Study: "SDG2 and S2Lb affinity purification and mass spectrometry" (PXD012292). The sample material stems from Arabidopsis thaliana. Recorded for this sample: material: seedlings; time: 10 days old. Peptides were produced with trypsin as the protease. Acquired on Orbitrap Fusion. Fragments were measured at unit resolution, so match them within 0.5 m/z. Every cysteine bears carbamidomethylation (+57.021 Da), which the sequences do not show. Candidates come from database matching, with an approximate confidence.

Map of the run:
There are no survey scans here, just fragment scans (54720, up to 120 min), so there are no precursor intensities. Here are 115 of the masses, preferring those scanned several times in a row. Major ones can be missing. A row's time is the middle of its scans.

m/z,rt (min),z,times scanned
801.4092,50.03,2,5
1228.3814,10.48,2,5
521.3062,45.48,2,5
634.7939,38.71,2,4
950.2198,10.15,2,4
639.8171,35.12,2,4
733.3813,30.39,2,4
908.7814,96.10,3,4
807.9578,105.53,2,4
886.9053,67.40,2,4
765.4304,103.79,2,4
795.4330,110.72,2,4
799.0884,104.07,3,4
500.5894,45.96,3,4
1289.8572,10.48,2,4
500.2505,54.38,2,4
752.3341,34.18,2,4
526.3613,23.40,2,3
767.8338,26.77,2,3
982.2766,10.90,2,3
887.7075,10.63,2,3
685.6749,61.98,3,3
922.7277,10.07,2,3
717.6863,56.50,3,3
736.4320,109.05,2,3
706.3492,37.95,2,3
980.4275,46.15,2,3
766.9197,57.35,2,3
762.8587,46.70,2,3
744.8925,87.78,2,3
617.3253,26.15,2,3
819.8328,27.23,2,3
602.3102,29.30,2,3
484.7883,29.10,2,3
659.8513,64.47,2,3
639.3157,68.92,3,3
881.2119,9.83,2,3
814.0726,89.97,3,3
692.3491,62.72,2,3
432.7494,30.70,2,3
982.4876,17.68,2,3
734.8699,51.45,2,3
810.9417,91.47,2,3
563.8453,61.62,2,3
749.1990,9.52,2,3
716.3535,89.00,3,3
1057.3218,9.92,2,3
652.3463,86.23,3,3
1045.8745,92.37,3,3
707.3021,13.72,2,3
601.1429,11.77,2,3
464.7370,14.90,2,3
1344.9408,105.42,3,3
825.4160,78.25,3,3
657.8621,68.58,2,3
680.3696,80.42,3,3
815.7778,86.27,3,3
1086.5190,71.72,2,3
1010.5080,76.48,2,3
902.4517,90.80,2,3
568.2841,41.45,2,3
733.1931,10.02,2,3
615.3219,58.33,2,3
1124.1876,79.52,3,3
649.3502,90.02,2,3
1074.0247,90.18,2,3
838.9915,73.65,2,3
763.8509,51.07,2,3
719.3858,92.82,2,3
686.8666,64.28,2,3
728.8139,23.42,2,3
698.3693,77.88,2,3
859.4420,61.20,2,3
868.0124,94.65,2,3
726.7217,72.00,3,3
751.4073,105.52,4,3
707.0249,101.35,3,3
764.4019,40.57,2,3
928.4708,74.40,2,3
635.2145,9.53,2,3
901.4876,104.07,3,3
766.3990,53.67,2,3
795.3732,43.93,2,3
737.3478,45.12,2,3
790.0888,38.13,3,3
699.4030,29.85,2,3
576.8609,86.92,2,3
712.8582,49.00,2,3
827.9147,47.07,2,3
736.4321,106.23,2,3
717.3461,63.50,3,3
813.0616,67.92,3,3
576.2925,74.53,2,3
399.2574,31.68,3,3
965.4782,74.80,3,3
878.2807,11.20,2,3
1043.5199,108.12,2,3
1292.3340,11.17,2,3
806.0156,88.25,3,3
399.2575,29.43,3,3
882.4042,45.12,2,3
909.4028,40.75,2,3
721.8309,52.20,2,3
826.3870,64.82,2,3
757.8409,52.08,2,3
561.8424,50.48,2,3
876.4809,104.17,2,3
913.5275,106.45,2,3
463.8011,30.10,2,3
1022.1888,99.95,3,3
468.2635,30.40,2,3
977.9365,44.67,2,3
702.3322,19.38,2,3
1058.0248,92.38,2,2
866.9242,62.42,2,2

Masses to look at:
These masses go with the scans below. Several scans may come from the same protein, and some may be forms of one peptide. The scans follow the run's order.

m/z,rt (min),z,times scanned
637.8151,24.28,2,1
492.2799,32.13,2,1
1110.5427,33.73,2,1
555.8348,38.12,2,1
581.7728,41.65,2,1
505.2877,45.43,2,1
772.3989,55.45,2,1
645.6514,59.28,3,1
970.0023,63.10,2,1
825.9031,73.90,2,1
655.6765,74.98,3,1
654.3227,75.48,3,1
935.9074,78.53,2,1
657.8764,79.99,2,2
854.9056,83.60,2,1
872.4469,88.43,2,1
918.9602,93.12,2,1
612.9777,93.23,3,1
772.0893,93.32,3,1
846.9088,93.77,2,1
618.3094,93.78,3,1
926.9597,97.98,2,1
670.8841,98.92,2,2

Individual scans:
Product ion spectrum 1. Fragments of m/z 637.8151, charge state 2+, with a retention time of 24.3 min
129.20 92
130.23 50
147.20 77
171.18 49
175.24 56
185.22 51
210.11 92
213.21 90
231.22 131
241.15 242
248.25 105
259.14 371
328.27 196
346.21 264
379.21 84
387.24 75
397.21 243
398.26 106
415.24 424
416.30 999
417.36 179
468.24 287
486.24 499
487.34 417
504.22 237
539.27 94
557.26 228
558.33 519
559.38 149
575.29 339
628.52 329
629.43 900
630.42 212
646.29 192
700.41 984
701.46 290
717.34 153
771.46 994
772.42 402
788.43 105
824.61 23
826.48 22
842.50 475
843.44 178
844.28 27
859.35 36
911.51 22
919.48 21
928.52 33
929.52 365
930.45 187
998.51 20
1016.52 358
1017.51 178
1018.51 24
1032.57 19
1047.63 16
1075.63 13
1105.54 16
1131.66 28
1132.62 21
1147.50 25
Peaks accounted for:
y1-H2O: 129.20
y1: 147.20
a2 or y2-NH3: 231.22
b2-H2O: 241.15
y2: 248.25
b2: 259.14
b3-H2O: 328.27
b3: 346.21
b4-H2O: 415.24
y4: 416.30
y4 M+1: 417.36
b5-H2O: 486.24
y5: 487.34
b5: 504.22
b6-H2O: 557.26
y6: 558.33
y6 M+1: 559.38
b6: 575.29
parent-H2O²⁺: 628.52
y7: 629.43
y7 M+1: 630.42
b7: 646.29
y8: 700.41
y8 M+1: 701.46
b8: 717.34
y9: 771.46
y9 M+1: 772.42
b9: 788.43
y10-H2O: 824.61
y10: 842.50
y10 M+1: 843.44
b10: 859.35
y11-H2O: 911.51
a11: 928.52
y11: 929.52
y11 M+1: 930.45
y12-H2O: 998.51
y12: 1016.52
y12 M+1: 1017.51
y13: 1131.66
y13 M+1: 1132.62
Peptide call: (ac)-TDSSAAAAAAPATK, 85%

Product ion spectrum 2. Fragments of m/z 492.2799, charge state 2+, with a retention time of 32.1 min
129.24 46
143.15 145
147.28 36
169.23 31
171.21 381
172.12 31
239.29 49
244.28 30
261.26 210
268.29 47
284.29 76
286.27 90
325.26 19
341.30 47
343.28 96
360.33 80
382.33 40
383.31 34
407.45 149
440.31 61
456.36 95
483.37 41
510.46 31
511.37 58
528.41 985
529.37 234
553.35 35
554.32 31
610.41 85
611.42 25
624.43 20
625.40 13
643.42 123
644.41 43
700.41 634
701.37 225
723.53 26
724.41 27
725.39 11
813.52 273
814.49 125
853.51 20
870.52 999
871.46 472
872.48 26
Peaks accounted for:
y1-H2O: 129.24
a2: 143.15
y1: 147.28
b2: 171.21
y2-NH3: 244.28
y2: 261.26
b3: 284.29
b4: 341.30
y3-NH3: 343.28
y3: 360.33
y8²⁺: 407.45
b5: 456.36
parent-H2O²⁺: 483.37
y5-H2O: 510.46
y5-NH3: 511.37
y5: 528.41
y5 M+1: 529.37
b6: 553.35
b7: 624.43
y6: 643.42
y6 M+1: 644.41
y7: 700.41
y7 M+1: 701.37
b8: 723.53
y8: 813.52
y8 M+1: 814.49
y9-NH3: 853.51
y9: 870.52
y9 M+1: 871.46
Peptide call: IGLGDPAVNK, 99%

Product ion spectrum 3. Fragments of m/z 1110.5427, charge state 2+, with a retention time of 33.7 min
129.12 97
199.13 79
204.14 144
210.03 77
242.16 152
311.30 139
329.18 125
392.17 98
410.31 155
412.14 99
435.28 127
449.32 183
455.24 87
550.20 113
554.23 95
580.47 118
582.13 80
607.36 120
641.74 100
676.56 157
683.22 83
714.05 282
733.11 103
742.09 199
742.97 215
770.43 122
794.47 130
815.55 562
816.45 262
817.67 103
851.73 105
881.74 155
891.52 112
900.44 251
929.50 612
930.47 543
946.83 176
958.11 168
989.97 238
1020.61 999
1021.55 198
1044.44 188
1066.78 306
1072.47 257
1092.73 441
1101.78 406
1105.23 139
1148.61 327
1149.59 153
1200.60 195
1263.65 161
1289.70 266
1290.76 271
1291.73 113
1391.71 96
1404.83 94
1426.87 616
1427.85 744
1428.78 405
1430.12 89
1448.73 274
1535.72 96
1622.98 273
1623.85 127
Peaks accounted for:
y1-H2O: 129.12
b2: 242.16
b3-H2O: 311.30
b3: 329.18
y4: 392.17
b4-H2O: 410.31
y5: 449.32
y6: 550.20
b6-H2O: 580.47
a11: 929.50
y23²⁺: 989.97
y11: 1020.61
y11 M+1: 1021.55
b12: 1072.47
parent-H2O²⁺: 1101.78
y13: 1148.61
y13 M+1: 1149.59
b14: 1200.60
y14: 1263.65
y16: 1391.71
y17: 1448.73
y18: 1535.72
Peptide call: LQSVGISSGGADGAPSSAQTGGTSK, 99%

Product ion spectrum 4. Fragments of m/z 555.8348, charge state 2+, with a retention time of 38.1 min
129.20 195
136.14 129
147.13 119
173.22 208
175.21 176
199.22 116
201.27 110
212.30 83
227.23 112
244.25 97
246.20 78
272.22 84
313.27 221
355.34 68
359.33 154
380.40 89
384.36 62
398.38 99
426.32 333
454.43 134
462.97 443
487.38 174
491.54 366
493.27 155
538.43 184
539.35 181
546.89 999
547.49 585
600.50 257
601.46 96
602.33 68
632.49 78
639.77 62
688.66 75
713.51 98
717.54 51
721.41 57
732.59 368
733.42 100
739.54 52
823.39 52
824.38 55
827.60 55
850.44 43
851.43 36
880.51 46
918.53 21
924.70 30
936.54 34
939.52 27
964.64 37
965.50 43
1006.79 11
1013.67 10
Peaks accounted for:
y1: 175.21
y2: 246.20
y3: 359.33
b4: 398.38
y8²⁺: 462.97
y4: 487.38
y9²⁺: 491.54
b5-H2O: 493.27
parent-H2O²⁺: 546.89
y5: 600.50
y5 M+1: 601.46
y6: 713.51
y7: 827.60
b9-H2O: 918.53
y8: 924.70
b9: 936.54
y9-NH3: 964.64
Peptide call: EGPNLLKLAR, 99%

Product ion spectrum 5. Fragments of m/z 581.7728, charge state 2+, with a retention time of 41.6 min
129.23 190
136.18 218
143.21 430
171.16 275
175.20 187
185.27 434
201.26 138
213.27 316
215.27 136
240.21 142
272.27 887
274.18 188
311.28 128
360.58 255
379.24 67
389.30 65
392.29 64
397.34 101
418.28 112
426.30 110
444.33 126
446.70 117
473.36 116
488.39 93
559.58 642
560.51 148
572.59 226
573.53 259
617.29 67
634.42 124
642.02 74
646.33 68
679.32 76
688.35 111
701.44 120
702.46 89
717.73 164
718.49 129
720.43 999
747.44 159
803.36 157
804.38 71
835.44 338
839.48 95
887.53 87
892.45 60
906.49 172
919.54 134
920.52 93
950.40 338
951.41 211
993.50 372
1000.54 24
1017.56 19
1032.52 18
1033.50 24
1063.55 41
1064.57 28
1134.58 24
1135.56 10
Peaks accounted for:
y1: 175.20
a2: 185.27
b2: 213.27
y2: 272.27
y4-H2O: 426.30
y4: 444.33
y5: 559.58
y5 M+1: 560.51
y6: 688.35
b6-H2O: 701.44
y7: 803.36
y7 M+1: 804.38
y8: 950.40
y8 M+1: 951.41
y9: 1063.55
y9 M+1: 1064.57
Peptide call: VLFDEDGDPR, 99%

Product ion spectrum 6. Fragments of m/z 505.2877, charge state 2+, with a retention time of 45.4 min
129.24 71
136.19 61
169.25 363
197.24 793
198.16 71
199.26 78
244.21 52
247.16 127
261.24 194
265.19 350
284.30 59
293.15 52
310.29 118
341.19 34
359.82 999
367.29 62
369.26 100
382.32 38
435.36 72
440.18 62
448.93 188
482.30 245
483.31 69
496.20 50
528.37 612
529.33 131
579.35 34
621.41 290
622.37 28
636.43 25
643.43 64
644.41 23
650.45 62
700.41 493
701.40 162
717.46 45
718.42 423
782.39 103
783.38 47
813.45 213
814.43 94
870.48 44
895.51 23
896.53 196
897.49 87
Against scan 2, the neutral mass is about 26.02 Da heavier. Shared peaks include scan 2's y2, y5, y6, y7, y8 and y9. Moved by the same mass: scan 2's b2 to 197.24, b3 to 310.29, b4 to 367.29, b5 to 482.30, b6 to 579.35.
Peaks accounted for:
y1-H2O: 129.24
a2: 169.25
b2: 197.24
y2-NH3: 244.21
y2: 261.24
b3: 310.29
b4: 367.29
b5: 482.30
b5 M+1: 483.31
y5: 528.37
y5 M+1: 529.33
b6: 579.35
y6: 643.43
y6 M+1: 644.41
b7: 650.45
y7: 700.41
y7 M+1: 701.40
y8: 813.45
y8 M+1: 814.43
y9: 870.48
Peptide call: (+26)-IGLGDPAVNK, 80%

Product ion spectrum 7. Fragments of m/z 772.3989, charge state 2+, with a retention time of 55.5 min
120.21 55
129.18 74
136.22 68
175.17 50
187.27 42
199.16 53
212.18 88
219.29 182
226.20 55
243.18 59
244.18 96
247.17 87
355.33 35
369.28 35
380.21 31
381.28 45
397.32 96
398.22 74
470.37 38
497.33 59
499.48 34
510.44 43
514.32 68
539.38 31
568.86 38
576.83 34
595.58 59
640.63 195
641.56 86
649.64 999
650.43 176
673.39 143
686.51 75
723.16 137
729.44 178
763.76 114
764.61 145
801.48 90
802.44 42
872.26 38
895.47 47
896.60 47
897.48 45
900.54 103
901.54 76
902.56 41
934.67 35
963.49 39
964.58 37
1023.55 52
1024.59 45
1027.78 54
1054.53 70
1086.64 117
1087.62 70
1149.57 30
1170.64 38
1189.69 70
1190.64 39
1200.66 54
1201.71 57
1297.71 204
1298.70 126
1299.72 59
Peaks accounted for:
imm. F: 120.21
y1-H2O: 129.18
imm. Y: 136.22
a2: 219.29
y2-H2O: 226.20
y2: 244.18
b2: 247.17
y3-NH3: 380.21
y3: 397.32
b5-H2O: 497.33
y4: 510.44
y11-H2O²⁺: 640.63
y11²⁺: 649.64
y5: 673.39
y12²⁺: 723.16
parent-H2O²⁺: 763.76
y6: 801.48
y6 M+1: 802.44
y7: 900.54
y7 M+1: 901.54
y9: 1086.64
y9 M+1: 1087.62
y10: 1200.66
y11: 1297.71
y11 M+1: 1298.70
Peptide call: VFPNGEVQYLH(ox)PK, 75%

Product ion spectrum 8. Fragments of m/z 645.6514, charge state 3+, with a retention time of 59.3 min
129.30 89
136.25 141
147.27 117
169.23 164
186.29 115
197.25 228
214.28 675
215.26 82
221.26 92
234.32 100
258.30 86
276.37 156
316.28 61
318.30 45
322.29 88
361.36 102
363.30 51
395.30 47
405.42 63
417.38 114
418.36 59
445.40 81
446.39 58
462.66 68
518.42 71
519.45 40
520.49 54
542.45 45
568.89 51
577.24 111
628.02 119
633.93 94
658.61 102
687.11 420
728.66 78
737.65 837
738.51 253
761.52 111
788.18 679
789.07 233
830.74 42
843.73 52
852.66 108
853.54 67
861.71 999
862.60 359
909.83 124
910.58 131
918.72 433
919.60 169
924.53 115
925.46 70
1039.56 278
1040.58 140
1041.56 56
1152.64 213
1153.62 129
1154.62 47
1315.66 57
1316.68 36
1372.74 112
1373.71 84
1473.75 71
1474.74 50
Peaks accounted for:
imm. Y: 136.25
y1: 147.27
a2: 186.29
b2-NH3: 197.25
b2: 214.28
y2-H2O: 258.30
y2: 276.37
b3: 361.36
y3: 405.42
b4-NH3: 445.40
y4: 518.42
y8²⁺: 520.49
y9²⁺: 577.24
y10²⁺: 658.61
y11²⁺: 687.11
y12-H2O²⁺: 728.66
y12²⁺: 737.65
y6: 761.52
y13²⁺: 788.18
b14²⁺: 830.74
y14-H2O²⁺: 852.66
y14²⁺: 861.71
y15²⁺: 918.72
y7: 924.53
y7 M+1: 925.46
y8: 1039.56
y8 M+1: 1040.58
y9: 1152.64
y9 M+1: 1153.62
y10: 1315.66
y10 M+1: 1316.68
y11: 1372.74
y11 M+1: 1373.71
y12: 1473.75
y12 M+1: 1474.74
Peptide call: VNFTTGYIDYDKLEEK, 99%

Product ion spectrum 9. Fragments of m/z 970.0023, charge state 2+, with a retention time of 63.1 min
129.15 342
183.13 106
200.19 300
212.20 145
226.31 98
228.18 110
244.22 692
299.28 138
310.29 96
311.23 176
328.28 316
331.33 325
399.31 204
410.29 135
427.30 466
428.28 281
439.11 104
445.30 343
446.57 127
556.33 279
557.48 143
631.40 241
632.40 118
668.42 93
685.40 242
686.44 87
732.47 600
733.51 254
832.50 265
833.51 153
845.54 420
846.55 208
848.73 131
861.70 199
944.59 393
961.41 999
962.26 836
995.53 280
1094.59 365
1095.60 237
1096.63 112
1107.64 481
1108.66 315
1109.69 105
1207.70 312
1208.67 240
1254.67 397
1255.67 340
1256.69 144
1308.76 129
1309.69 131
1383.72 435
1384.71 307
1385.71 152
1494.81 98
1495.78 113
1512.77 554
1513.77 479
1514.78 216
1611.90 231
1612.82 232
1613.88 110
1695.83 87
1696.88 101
Peaks accounted for:
y1-H2O: 129.15
b2-NH3: 183.13
b2: 200.19
y2-H2O: 226.31
y2: 244.22
b3-H2O: 310.29
b3-NH3: 311.23
b3: 328.28
y3: 331.33
a4: 399.31
b4-NH3: 410.29
b4: 427.30
y4: 445.30
b5: 556.33
y5: 631.40
y5 M+1: 632.40
b6-NH3: 668.42
b6: 685.40
b6 M+1: 686.44
y6: 732.47
y6 M+1: 733.51
b7: 832.50
b7 M+1: 833.51
y7: 845.54
y7 M+1: 846.55
b14²⁺: 848.73
y14-H2O²⁺: 861.70
y8: 944.59
parent-H2O²⁺: 961.41
b8: 995.53
b9: 1094.59
b9 M+1: 1095.60
y9: 1107.64
y9 M+1: 1108.66
b10: 1207.70
b10 M+1: 1208.67
y10: 1254.67
y10 M+1: 1255.67
b11: 1308.76
b11 M+1: 1309.69
y11: 1383.72
y11 M+1: 1384.71
b12: 1494.81
y12-NH3: 1495.78
y12: 1512.77
y12 M+1: 1513.77
y13: 1611.90
y13 M+1: 1612.82
b14: 1695.83
b14 M+1: 1696.88
Peptide call: KAQVEEFYVITWNSPK, 99%

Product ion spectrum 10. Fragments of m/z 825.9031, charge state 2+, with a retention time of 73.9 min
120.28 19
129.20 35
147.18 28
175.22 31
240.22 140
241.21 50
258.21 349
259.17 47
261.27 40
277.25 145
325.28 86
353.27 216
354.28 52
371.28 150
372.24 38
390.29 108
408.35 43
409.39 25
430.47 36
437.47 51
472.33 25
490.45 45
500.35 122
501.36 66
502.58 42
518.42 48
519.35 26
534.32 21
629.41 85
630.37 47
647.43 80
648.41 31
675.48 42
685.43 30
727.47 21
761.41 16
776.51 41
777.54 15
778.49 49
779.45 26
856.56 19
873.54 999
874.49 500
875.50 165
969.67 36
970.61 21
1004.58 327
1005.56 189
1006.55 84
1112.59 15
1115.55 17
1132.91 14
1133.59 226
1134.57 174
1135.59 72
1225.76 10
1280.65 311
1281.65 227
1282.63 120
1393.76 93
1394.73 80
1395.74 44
Peaks accounted for:
y1: 175.22
b2-H2O: 240.22
b2: 258.21
b3-H2O: 353.27
b3: 371.28
b3 M+1: 372.24
y9²⁺: 437.47
y4-H2O: 472.33
y4: 490.45
b4-H2O: 500.35
b4: 518.42
b5-H2O: 629.41
b5: 647.43
b5 M+1: 648.41
y7: 675.48
b6-NH3: 761.41
y8: 776.51
y8 M+1: 777.54
b6: 778.49
b6 M+1: 779.45
y9-NH3: 856.56
y9: 873.54
y9 M+1: 874.49
b7: 875.50
y10: 1004.58
y10 M+1: 1005.56
y11-H2O: 1115.55
y11: 1133.59
y11 M+1: 1134.57
y12: 1280.65
y12 M+1: 1281.65
y13: 1393.76
y13 M+1: 1394.73
Peptide call: EQIFEMPTGGAAIMR, 99%

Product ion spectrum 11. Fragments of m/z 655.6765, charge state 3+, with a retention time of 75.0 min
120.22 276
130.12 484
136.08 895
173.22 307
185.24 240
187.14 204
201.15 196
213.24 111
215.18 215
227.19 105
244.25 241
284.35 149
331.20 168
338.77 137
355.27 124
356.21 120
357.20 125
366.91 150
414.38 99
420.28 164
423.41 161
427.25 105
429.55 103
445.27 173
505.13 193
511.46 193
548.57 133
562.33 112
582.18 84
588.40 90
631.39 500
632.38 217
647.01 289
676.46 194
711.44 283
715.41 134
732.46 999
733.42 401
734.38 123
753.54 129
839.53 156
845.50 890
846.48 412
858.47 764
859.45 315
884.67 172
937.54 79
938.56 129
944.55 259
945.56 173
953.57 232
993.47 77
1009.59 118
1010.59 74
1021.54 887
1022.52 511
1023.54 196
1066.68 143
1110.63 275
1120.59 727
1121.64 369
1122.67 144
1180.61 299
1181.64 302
Peaks accounted for:
imm. F: 120.22
y1-NH3: 130.12
imm. Y: 136.08
y2-NH3 or b4²⁺: 227.19
y2: 244.25
y3: 331.20
y6²⁺: 366.91
y7²⁺: 423.41
y4-H2O: 427.25
y4: 445.27
b8²⁺: 511.46
y5: 631.39
y5 M+1: 632.38
b6: 711.44
y6-NH3: 715.41
y6: 732.46
y6 M+1: 733.42
y7: 845.50
y7 M+1: 846.48
b7: 858.47
b7 M+1: 859.45
y8: 944.55
y8 M+1: 945.56
a8: 993.47
b8: 1021.54
b8 M+1: 1022.52
b9: 1120.59
b9 M+1: 1121.64
Peptide call: (+26)-KAQVEEFYVITWNSPK, 30%

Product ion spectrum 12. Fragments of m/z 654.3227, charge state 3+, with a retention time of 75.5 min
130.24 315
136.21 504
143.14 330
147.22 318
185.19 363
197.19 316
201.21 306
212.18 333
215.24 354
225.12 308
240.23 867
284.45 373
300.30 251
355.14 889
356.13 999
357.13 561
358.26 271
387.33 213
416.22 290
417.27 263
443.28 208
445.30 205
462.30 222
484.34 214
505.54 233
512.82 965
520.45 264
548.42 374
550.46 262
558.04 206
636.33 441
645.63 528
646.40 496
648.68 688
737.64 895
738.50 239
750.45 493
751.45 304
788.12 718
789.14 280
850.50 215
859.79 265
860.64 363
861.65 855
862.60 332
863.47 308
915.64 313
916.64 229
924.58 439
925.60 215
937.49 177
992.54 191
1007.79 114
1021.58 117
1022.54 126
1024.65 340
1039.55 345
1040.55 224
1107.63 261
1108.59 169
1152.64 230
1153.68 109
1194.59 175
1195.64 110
Compared with scan 8, this peptide measures about 26.01 Da heavier. Shared peaks include scan 8's y1, y7, y8, y8²⁺, y9, y12²⁺, y13²⁺ and y14²⁺. Shifted by that mass: scan 8's b2 to 240.23, b3 to 387.33.
Peaks accounted for:
imm. Y: 136.21
y1: 147.22
a2: 212.18
b2: 240.23
b3: 387.33
y8²⁺: 520.45
y5 or b6: 646.40
parent-H2O³⁺: 648.68
y12²⁺: 737.64
y13²⁺: 788.12
y14²⁺: 861.65
y7: 924.58
y7 M+1: 925.60
y8-H2O: 1021.58
y8-NH3: 1022.54
y8: 1039.55
y8 M+1: 1040.55
y9: 1152.64
y9 M+1: 1153.68
Peptide call: (+26)-VNFTTGYIDYDKLEEK, 85%

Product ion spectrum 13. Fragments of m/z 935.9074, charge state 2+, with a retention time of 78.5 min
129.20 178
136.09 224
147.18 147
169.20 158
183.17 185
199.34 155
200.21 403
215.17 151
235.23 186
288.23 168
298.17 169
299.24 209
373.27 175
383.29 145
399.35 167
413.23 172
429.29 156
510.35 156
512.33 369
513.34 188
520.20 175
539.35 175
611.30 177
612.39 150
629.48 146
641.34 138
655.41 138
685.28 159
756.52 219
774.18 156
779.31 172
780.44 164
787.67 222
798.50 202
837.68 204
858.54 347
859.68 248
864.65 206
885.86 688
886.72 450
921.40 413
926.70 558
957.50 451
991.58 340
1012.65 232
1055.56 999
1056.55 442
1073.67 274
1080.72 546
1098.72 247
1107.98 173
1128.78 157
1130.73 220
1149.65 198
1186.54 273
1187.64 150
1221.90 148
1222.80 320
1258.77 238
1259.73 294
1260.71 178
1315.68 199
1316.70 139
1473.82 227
Peaks accounted for:
y1-H2O: 129.20
imm. Y: 136.09
y1: 147.18
b2: 235.23
b3-H2O: 288.23
y4: 510.35
y5: 641.34
b6: 685.28
b7-H2O: 798.50
parent-H2O²⁺: 926.70
y9: 1055.56
y9 M+1: 1056.55
y10: 1186.54
y10 M+1: 1187.64
y11: 1315.68
y11 M+1: 1316.70
Peptide call: FSASYEMPGFLMSEM(ox)K, 80%; FSASYEMPGFLM(ox)SEMK, 5%
Localization is not certain.

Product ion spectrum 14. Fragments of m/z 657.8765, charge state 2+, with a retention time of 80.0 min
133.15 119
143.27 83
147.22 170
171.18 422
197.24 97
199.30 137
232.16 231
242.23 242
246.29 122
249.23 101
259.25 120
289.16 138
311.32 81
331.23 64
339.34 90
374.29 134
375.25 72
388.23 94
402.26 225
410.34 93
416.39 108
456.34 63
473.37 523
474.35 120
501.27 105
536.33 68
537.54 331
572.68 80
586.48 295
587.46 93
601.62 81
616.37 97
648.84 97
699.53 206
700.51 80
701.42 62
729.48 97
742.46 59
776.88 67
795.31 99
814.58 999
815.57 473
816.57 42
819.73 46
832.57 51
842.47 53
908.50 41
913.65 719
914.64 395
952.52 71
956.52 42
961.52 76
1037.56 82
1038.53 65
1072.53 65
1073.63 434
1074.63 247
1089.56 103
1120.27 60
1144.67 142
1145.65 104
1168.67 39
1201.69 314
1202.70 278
Peaks accounted for:
a2: 143.27
y1: 147.22
b2: 171.18
b3: 242.23
y2: 246.29
a4: 374.29
b4: 402.26
y4: 416.39
y5-NH3: 456.34
y5: 473.37
y5 M+1: 474.35
b5: 501.27
y10²⁺: 537.54
y6: 586.48
y6 M+1: 587.46
y12²⁺: 601.62
b6: 616.37
parent-H2O²⁺: 648.84
y7: 699.53
y7 M+1: 700.51
b7: 729.48
y8: 814.58
y8 M+1: 815.57
b8: 842.47
y9: 913.65
y9 M+1: 914.64
b10: 956.52
y10: 1073.63
y10 M+1: 1074.63
y11: 1144.67
y11 M+1: 1145.65
b12: 1168.67
y12: 1201.69
y12 M+1: 1202.70
Peptide call: LGACVDLLGGLVK, 99%

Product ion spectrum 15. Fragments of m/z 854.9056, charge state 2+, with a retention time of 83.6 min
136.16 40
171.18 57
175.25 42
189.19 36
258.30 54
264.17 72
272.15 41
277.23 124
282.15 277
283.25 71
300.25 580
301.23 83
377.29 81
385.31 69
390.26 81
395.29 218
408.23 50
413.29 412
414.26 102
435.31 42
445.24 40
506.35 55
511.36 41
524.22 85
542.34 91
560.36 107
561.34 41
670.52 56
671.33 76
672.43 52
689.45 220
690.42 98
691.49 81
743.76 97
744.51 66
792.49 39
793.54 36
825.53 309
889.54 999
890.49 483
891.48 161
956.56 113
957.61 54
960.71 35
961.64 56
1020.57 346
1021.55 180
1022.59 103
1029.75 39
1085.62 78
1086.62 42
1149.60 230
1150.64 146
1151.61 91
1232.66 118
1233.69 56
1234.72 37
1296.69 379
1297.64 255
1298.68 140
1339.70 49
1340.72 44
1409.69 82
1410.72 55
Peaks accounted for:
y1: 175.25
a2: 272.15
b2-H2O: 282.15
b2: 300.25
a3: 385.31
b3-H2O: 395.29
b3: 413.29
b3 M+1: 414.26
y3: 435.31
y9²⁺: 445.24
y4: 506.35
b4-H2O: 542.34
b4: 560.36
b4 M+1: 561.34
b5-H2O: 671.33
b5: 689.45
b5 M+1: 690.42
y9: 889.54
y9 M+1: 890.49
y10: 1020.57
y10 M+1: 1021.55
y11: 1149.60
y11 M+1: 1150.64
y12: 1296.69
y12 M+1: 1297.64
y13: 1409.69
y13 M+1: 1410.72
Peptide call: (ac)-EQIFEMPTGGAAIM(ox)R, 75%

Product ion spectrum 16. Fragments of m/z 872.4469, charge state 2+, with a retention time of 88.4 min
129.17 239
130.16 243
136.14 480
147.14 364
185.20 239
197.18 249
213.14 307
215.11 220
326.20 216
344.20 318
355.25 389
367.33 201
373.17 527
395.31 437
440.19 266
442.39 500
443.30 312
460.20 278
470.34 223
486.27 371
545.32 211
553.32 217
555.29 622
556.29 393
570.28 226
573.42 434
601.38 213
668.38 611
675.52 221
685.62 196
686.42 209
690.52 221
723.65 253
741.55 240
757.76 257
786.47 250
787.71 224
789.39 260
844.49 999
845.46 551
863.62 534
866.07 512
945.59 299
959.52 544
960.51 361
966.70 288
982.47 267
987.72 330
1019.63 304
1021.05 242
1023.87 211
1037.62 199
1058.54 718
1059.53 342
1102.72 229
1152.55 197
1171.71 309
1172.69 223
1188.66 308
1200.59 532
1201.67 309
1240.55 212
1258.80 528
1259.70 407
Peaks accounted for:
y1-H2O: 129.17
y1-NH3: 130.16
y1: 147.14
a2: 185.20
b2: 213.14
y3-H2O or b3-H2O: 355.25
b3: 373.17
y4-H2O: 470.34
b4: 486.27
a5: 545.32
b5-H2O: 555.29
b5: 573.42
b6-H2O: 668.38
b6: 686.42
y6: 690.52
y8: 844.49
y8 M+1: 845.46
parent-H2O²⁺: 863.62
y9: 959.52
y9 M+1: 960.51
y10: 1058.54
y10 M+1: 1059.53
y11: 1171.71
y11 M+1: 1172.69
y12: 1258.80
y12 M+1: 1259.70
Peptide call: (+26)-VSCLSIVDPGDSDIIK, 85%

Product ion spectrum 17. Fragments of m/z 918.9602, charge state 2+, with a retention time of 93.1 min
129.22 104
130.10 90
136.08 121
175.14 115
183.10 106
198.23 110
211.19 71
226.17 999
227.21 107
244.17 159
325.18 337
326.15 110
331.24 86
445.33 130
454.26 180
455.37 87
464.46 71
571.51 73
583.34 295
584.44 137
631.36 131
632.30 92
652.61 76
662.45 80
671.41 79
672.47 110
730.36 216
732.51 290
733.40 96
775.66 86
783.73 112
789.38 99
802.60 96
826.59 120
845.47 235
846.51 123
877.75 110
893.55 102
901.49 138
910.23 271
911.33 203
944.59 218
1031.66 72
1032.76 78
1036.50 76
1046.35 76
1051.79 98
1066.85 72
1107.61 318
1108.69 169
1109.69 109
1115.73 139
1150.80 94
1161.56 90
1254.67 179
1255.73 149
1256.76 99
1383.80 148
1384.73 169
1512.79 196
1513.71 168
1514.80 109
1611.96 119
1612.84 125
Compared with scan 9, the neutral mass is about 102.08 Da lighter. The peaks in common include scan 9's y6, y7, y8, y9, y10, y11, y12 and y13. Moved by the same mass: scan 9's b3 to 226.17 (b2 here), b4 to 325.18 (b3 here), b5 to 454.26 (b4 here), b6 to 583.34 (b5 here), b7 to 730.36 (b6 here).
Peaks accounted for:
y1-H2O: 129.22
imm. Y: 136.08
a2: 198.23
b2: 226.17
y2: 244.17
b3: 325.18
y3: 331.24
y4: 445.33
b4: 454.26
b5: 583.34
b5 M+1: 584.44
y5: 631.36
b6: 730.36
y6: 732.51
y6 M+1: 733.40
y7: 845.47
y7 M+1: 846.51
b7: 893.55
parent-H2O²⁺: 910.23
y8: 944.59
y9: 1107.61
y9 M+1: 1108.69
y10: 1254.67
y10 M+1: 1255.73
y11: 1383.80
y12: 1512.79
y12 M+1: 1513.71
y13: 1611.96
y13 M+1: 1612.84
Peptide call: (+26)-AQVEEFYVITWNSPK, 90%

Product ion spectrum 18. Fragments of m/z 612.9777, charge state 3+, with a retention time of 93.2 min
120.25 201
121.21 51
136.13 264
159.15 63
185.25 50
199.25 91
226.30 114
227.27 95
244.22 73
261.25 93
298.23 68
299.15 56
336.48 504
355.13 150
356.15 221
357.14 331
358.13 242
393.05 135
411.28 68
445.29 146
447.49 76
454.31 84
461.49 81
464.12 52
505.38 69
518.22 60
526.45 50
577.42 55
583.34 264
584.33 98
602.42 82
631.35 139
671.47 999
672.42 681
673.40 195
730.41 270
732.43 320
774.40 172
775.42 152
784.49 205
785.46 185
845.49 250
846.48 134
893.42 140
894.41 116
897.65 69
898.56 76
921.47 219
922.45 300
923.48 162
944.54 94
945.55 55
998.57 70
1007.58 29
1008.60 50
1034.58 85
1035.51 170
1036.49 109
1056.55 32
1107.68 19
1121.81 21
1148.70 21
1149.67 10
The same neutral mass as scan 17, at another charge and at about the same time. The peaks in common include that scan's b7, y2, y4, y5, y6, y7, y8 and y9.
Peaks accounted for:
imm. F: 120.25
imm. Y: 136.13
imm. W: 159.15
b2 or y2-H2O: 226.30
y2: 244.22
y4: 445.29
b7²⁺: 447.49
b4: 454.31
b5: 583.34
b5 M+1: 584.33
y5: 631.35
b6: 730.41
y6: 732.43
y7: 845.49
y7 M+1: 846.48
b7: 893.42
y8: 944.54
y8 M+1: 945.55
y9: 1107.68
Peptide call: (+26)-AQVEEFYVITWNSPK, 85%

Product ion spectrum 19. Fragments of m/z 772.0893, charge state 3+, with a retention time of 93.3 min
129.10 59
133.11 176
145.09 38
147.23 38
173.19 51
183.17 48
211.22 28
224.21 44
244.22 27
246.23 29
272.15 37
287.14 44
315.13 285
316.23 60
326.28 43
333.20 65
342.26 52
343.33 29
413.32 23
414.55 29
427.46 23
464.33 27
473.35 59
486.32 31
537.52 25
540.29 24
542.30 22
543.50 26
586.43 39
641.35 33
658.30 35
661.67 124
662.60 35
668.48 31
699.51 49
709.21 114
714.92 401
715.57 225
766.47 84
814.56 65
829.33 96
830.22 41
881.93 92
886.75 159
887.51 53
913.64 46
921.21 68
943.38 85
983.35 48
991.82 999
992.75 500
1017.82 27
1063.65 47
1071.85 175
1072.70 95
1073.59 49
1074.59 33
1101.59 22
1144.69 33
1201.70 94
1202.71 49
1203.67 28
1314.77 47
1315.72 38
Relative to scan 14, the neutral mass is about 999.51 Da heavier. Shared peaks include scan 14's y5, y6, y7, y8, y9, y10²⁺, y11 and y12.
Peaks accounted for:
a2: 145.09
y1: 147.23
b2: 173.19
y2: 246.23
b3-H2O: 315.13
b3: 333.20
y3-NH3: 342.26
y5: 473.35
y10²⁺: 537.52
y6: 586.43
b6: 658.30
y19³⁺: 661.67
y7: 699.51
y20-NH3³⁺ or y20-H2O³⁺: 709.21
y20³⁺: 714.92
parent-H2O³⁺: 766.47
y8: 814.56
y16²⁺: 829.33
y17²⁺: 886.75
y9: 913.64
y18²⁺: 943.38
y19²⁺: 991.82
y20²⁺: 1071.85
y11: 1144.69
y12: 1201.70
y12 M+1: 1202.71
y13: 1314.77
y13 M+1: 1315.72
Peptide call: ATCPIDTLKLGACVDLLGGLVK, 99%

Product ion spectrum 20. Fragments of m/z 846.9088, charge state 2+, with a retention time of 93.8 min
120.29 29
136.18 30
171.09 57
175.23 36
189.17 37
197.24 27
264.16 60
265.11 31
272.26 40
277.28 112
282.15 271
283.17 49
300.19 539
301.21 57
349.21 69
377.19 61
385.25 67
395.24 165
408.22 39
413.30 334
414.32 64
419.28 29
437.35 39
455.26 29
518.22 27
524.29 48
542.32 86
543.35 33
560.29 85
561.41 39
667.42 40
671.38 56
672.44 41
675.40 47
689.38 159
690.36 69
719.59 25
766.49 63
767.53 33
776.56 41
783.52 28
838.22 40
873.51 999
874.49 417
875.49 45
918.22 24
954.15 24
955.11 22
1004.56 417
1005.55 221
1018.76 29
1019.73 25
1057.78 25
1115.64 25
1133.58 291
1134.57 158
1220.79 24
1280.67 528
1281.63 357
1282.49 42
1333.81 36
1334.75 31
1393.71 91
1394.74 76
Relative to scan 10, the neutral mass is about 42.01 Da heavier. The peaks in common include scan 10's y7, y8, y9, y9²⁺, y10, y11, y12 and y13. Moved by the same mass: that scan's b2 to 300.19, b3 to 413.30, b4 to 560.29, b5 to 689.38.
Peaks accounted for:
y1: 175.23
a2: 272.26
b2-H2O: 282.15
b2: 300.19
a3: 385.25
b3-H2O: 395.24
b3: 413.30
b3 M+1: 414.32
y3: 419.28
y9²⁺: 437.35
b4-H2O: 542.32
b4: 560.29
y5: 561.41
b5-H2O: 671.38
y7: 675.40
b5: 689.38
b5 M+1: 690.36
y8: 776.56
y9: 873.51
y9 M+1: 874.49
y10: 1004.56
y10 M+1: 1005.55
y11: 1133.58
y11 M+1: 1134.57
y12: 1280.67
y12 M+1: 1281.63
y13: 1393.71
y13 M+1: 1394.74
Peptide call: (ac)-EQIFEMPTGGAAIMR, 60%

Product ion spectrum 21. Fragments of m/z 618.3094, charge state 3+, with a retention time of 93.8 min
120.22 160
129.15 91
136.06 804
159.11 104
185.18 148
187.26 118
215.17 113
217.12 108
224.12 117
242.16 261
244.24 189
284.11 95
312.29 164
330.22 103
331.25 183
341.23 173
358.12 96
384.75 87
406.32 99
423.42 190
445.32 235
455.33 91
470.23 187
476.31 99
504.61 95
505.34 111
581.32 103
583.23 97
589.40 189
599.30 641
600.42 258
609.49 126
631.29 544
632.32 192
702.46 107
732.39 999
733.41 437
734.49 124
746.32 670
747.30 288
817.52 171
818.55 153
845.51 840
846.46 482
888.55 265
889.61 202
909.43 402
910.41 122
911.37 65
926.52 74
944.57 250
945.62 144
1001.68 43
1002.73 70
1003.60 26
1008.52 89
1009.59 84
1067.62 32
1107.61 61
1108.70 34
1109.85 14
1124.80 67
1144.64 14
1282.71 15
Against scan 18, this peptide measures about 16.00 Da heavier. Shared peaks include scan 18's y2, y4, y5, y6, y7, y8 and y9. Moved by the same mass, divided by the ion's charge: scan 18's b4 to 470.23, b5 to 599.30, b6 to 746.32, b7 to 909.43, b7²⁺ to 455.33.
Peaks accounted for:
imm. F: 120.22
y1-H2O: 129.15
imm. Y: 136.06
imm. W: 159.11
b2-H2O: 224.12
b2: 242.16
y2: 244.24
y3: 331.25
b3: 341.23
y7²⁺: 423.42
y4: 445.32
b7²⁺: 455.33
b4: 470.23
b5-H2O: 581.32
b5: 599.30
b5 M+1: 600.42
y5: 631.29
y5 M+1: 632.32
y6: 732.39
y6 M+1: 733.41
b6: 746.32
b6 M+1: 747.30
y7: 845.51
y7 M+1: 846.46
b7: 909.43
b7 M+1: 910.41
y8-H2O: 926.52
y8: 944.57
y8 M+1: 945.62
b8: 1008.52
y9: 1107.61
y9 M+1: 1108.70
Peptide call: (ac)-AQVEEFYVITWNSPK, 90%

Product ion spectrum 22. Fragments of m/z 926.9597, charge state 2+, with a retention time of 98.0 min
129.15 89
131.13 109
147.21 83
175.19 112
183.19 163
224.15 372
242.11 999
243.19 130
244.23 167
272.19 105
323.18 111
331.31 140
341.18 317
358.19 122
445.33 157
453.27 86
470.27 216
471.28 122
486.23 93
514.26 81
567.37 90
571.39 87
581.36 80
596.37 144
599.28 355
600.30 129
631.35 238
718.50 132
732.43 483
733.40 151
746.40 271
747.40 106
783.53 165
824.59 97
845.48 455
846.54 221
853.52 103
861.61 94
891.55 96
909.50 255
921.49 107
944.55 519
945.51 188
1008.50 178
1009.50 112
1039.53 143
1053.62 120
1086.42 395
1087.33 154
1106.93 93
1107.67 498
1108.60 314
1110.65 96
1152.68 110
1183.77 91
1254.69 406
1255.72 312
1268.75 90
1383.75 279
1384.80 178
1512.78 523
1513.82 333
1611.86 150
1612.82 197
Same neutral mass as scan 21, at another charge, but 4 min later. The peaks in common include scan 21's y2, y3, y4, y5, y6, y7, y8 and y9.
Peaks accounted for:
y1-H2O: 129.15
y1: 147.21
b2-H2O: 224.15
b2: 242.11
y2: 244.23
b3-H2O: 323.18
y3: 331.31
b3: 341.18
y4: 445.33
b4-NH3: 453.27
b4: 470.27
a5: 571.39
b5-H2O: 581.36
b5: 599.28
b5 M+1: 600.30
y5: 631.35
y6: 732.43
y6 M+1: 733.40
b6: 746.40
b6 M+1: 747.40
y7: 845.48
y7 M+1: 846.54
y14-H2O²⁺: 861.61
b7: 909.50
y8: 944.55
y8 M+1: 945.51
b8: 1008.50
b8 M+1: 1009.50
y9: 1107.67
y9 M+1: 1108.60
y10: 1254.69
y10 M+1: 1255.72
y11: 1383.75
y11 M+1: 1384.80
y12: 1512.78
y12 M+1: 1513.82
y13: 1611.86
Peptide call: (ac)-AQVEEFYVITWNSPK, 65%

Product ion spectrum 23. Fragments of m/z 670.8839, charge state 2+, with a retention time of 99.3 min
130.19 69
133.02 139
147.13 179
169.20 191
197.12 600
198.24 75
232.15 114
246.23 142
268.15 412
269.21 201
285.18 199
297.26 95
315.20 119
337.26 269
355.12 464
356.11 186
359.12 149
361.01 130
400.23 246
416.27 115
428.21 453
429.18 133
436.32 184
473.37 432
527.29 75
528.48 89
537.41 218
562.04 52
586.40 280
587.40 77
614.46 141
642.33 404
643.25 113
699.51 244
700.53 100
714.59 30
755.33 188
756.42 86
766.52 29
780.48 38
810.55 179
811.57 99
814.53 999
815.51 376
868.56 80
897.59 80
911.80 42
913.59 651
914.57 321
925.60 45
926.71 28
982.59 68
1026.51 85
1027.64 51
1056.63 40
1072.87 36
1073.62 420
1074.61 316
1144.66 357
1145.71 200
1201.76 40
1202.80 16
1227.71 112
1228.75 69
Relative to scan 14, this peptide measures about 26.01 Da heavier. The peaks in common include that scan's y6, y7, y8, y9, y10, y10²⁺, y11 and y12. Shifted by that mass: that scan's b2 to 197.12, b3 to 268.15, b4 to 428.21, b5 to 527.29, b6 to 642.33.
Peaks accounted for:
y1-NH3: 130.19
y1: 147.13
a2: 169.20
b2: 197.12
y2: 246.23
b3: 268.15
a4: 400.23
y4: 416.27
b4: 428.21
b4 M+1: 429.18
y5: 473.37
b5: 527.29
y10-H2O²⁺: 528.48
y10²⁺: 537.41
y6: 586.40
y6 M+1: 587.40
b6: 642.33
b6 M+1: 643.25
y7: 699.51
y7 M+1: 700.53
b7: 755.33
b7 M+1: 756.42
y8: 814.53
y8 M+1: 815.51
b8: 868.56
y9: 913.59
y9 M+1: 914.57
b9: 925.60
b9 M+1: 926.71
b10: 982.59
y10-NH3: 1056.63
y10: 1073.62
y10 M+1: 1074.61
y11: 1144.66
y11 M+1: 1145.71
y12: 1201.76
y12 M+1: 1202.80
Peptide call: (+26)-LGACVDLLGGLVK, 85%

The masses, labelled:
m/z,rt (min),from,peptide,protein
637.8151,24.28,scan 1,(ac)-TDSSAAAAAAPATK,psaD1
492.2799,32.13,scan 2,IGLGDPAVNK,Bifunctional inhibitor/plant lipid transfer protein/seed storage helical domain-containing protein (A0A654ESF6)
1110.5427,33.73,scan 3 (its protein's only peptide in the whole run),LQSVGISSGGADGAPSSAQTGGTSK,hypothetical protein (A0A7G2F7P3) (rests on one peptide)
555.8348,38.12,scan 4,EGPNLLKLAR,psaD1 (or a close relative)
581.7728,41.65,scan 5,VLFDEDGDPR,BSK1
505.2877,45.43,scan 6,(+26)-IGLGDPAVNK (uncertain),"Bifunctional inhibitor/plant lipid transfer protein/seed storage helical domain-containing protein (A0A654ESF6), if the peptide is right"
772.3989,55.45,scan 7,VFPNGEVQYLH(ox)PK (uncertain),"psaD1 (or a close relative), if the peptide is right"
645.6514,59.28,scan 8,VNFTTGYIDYDKLEEK,SHM4
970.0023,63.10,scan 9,KAQVEEFYVITWNSPK,psaD1 (or a close relative)
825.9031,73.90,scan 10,EQIFEMPTGGAAIMR,psaD1 (or a close relative)
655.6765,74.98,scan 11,(+26)-KAQVEEFYVITWNSPK (only a guess),"psaD1 (or a close relative), if the peptide is right"
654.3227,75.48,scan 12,(+26)-VNFTTGYIDYDKLEEK,SHM4
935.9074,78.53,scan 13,FSASYEMPGFLMSEM(ox)K (site uncertain),SHM4
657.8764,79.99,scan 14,LGACVDLLGGLVK,Bifunctional inhibitor/plant lipid transfer protein/seed storage helical domain-containing protein (A0A654ESF6)
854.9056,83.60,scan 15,(ac)-EQIFEMPTGGAAIM(ox)R (uncertain),"psaD1 (or a close relative), if the peptide is right"
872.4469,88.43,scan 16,(+26)-VSCLSIVDPGDSDIIK,RPL30B (or a close relative)
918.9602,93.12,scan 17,(+26)-AQVEEFYVITWNSPK,psaD1 (or a close relative)
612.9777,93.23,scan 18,(+26)-AQVEEFYVITWNSPK,psaD1 (or a close relative)
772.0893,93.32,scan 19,ATCPIDTLKLGACVDLLGGLVK,Bifunctional inhibitor/plant lipid transfer protein/seed storage helical domain-containing protein (A0A654ESF6)
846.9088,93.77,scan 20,(ac)-EQIFEMPTGGAAIMR (uncertain),"psaD1 (or a close relative), if the peptide is right"
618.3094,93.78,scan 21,(ac)-AQVEEFYVITWNSPK,psaD1 (or a close relative)
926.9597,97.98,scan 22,(ac)-AQVEEFYVITWNSPK (uncertain),"psaD1 (or a close relative), if the peptide is right"
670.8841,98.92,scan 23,(+26)-LGACVDLLGGLVK,Bifunctional inhibitor/plant lipid transfer protein/seed storage helical domain-containing protein (A0A654ESF6)

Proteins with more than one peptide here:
- Scans 1, 4, 9, 10, 17, 18 and 21: 5 peptides of Photosystem I reaction center subunit II-1, chloroplastic (psaD1, Q9S7H1). These scans cover residues 48-61 and 91-131 of its 208 residues. 4 of the peptides could also come from a close relative. Scans 7, 11, 15, 20 and 22 may belong here too.
- Scans 2, 14, 19 and 23: 3 peptides of Bifunctional inhibitor/plant lipid transfer protein/seed storage helical domain-containing protein (AN1_LOCUS7698, A0A654ESF6). These scans cover residues 206-237 of its 291 residues. Scan 6 may belong here too.
- Scans 8, 12 and 13: 2 peptides of Serine hydroxymethyltransferase 4 (SHM4, O23254). These scans cover residues 161-176 and 453-468 of its 471 residues.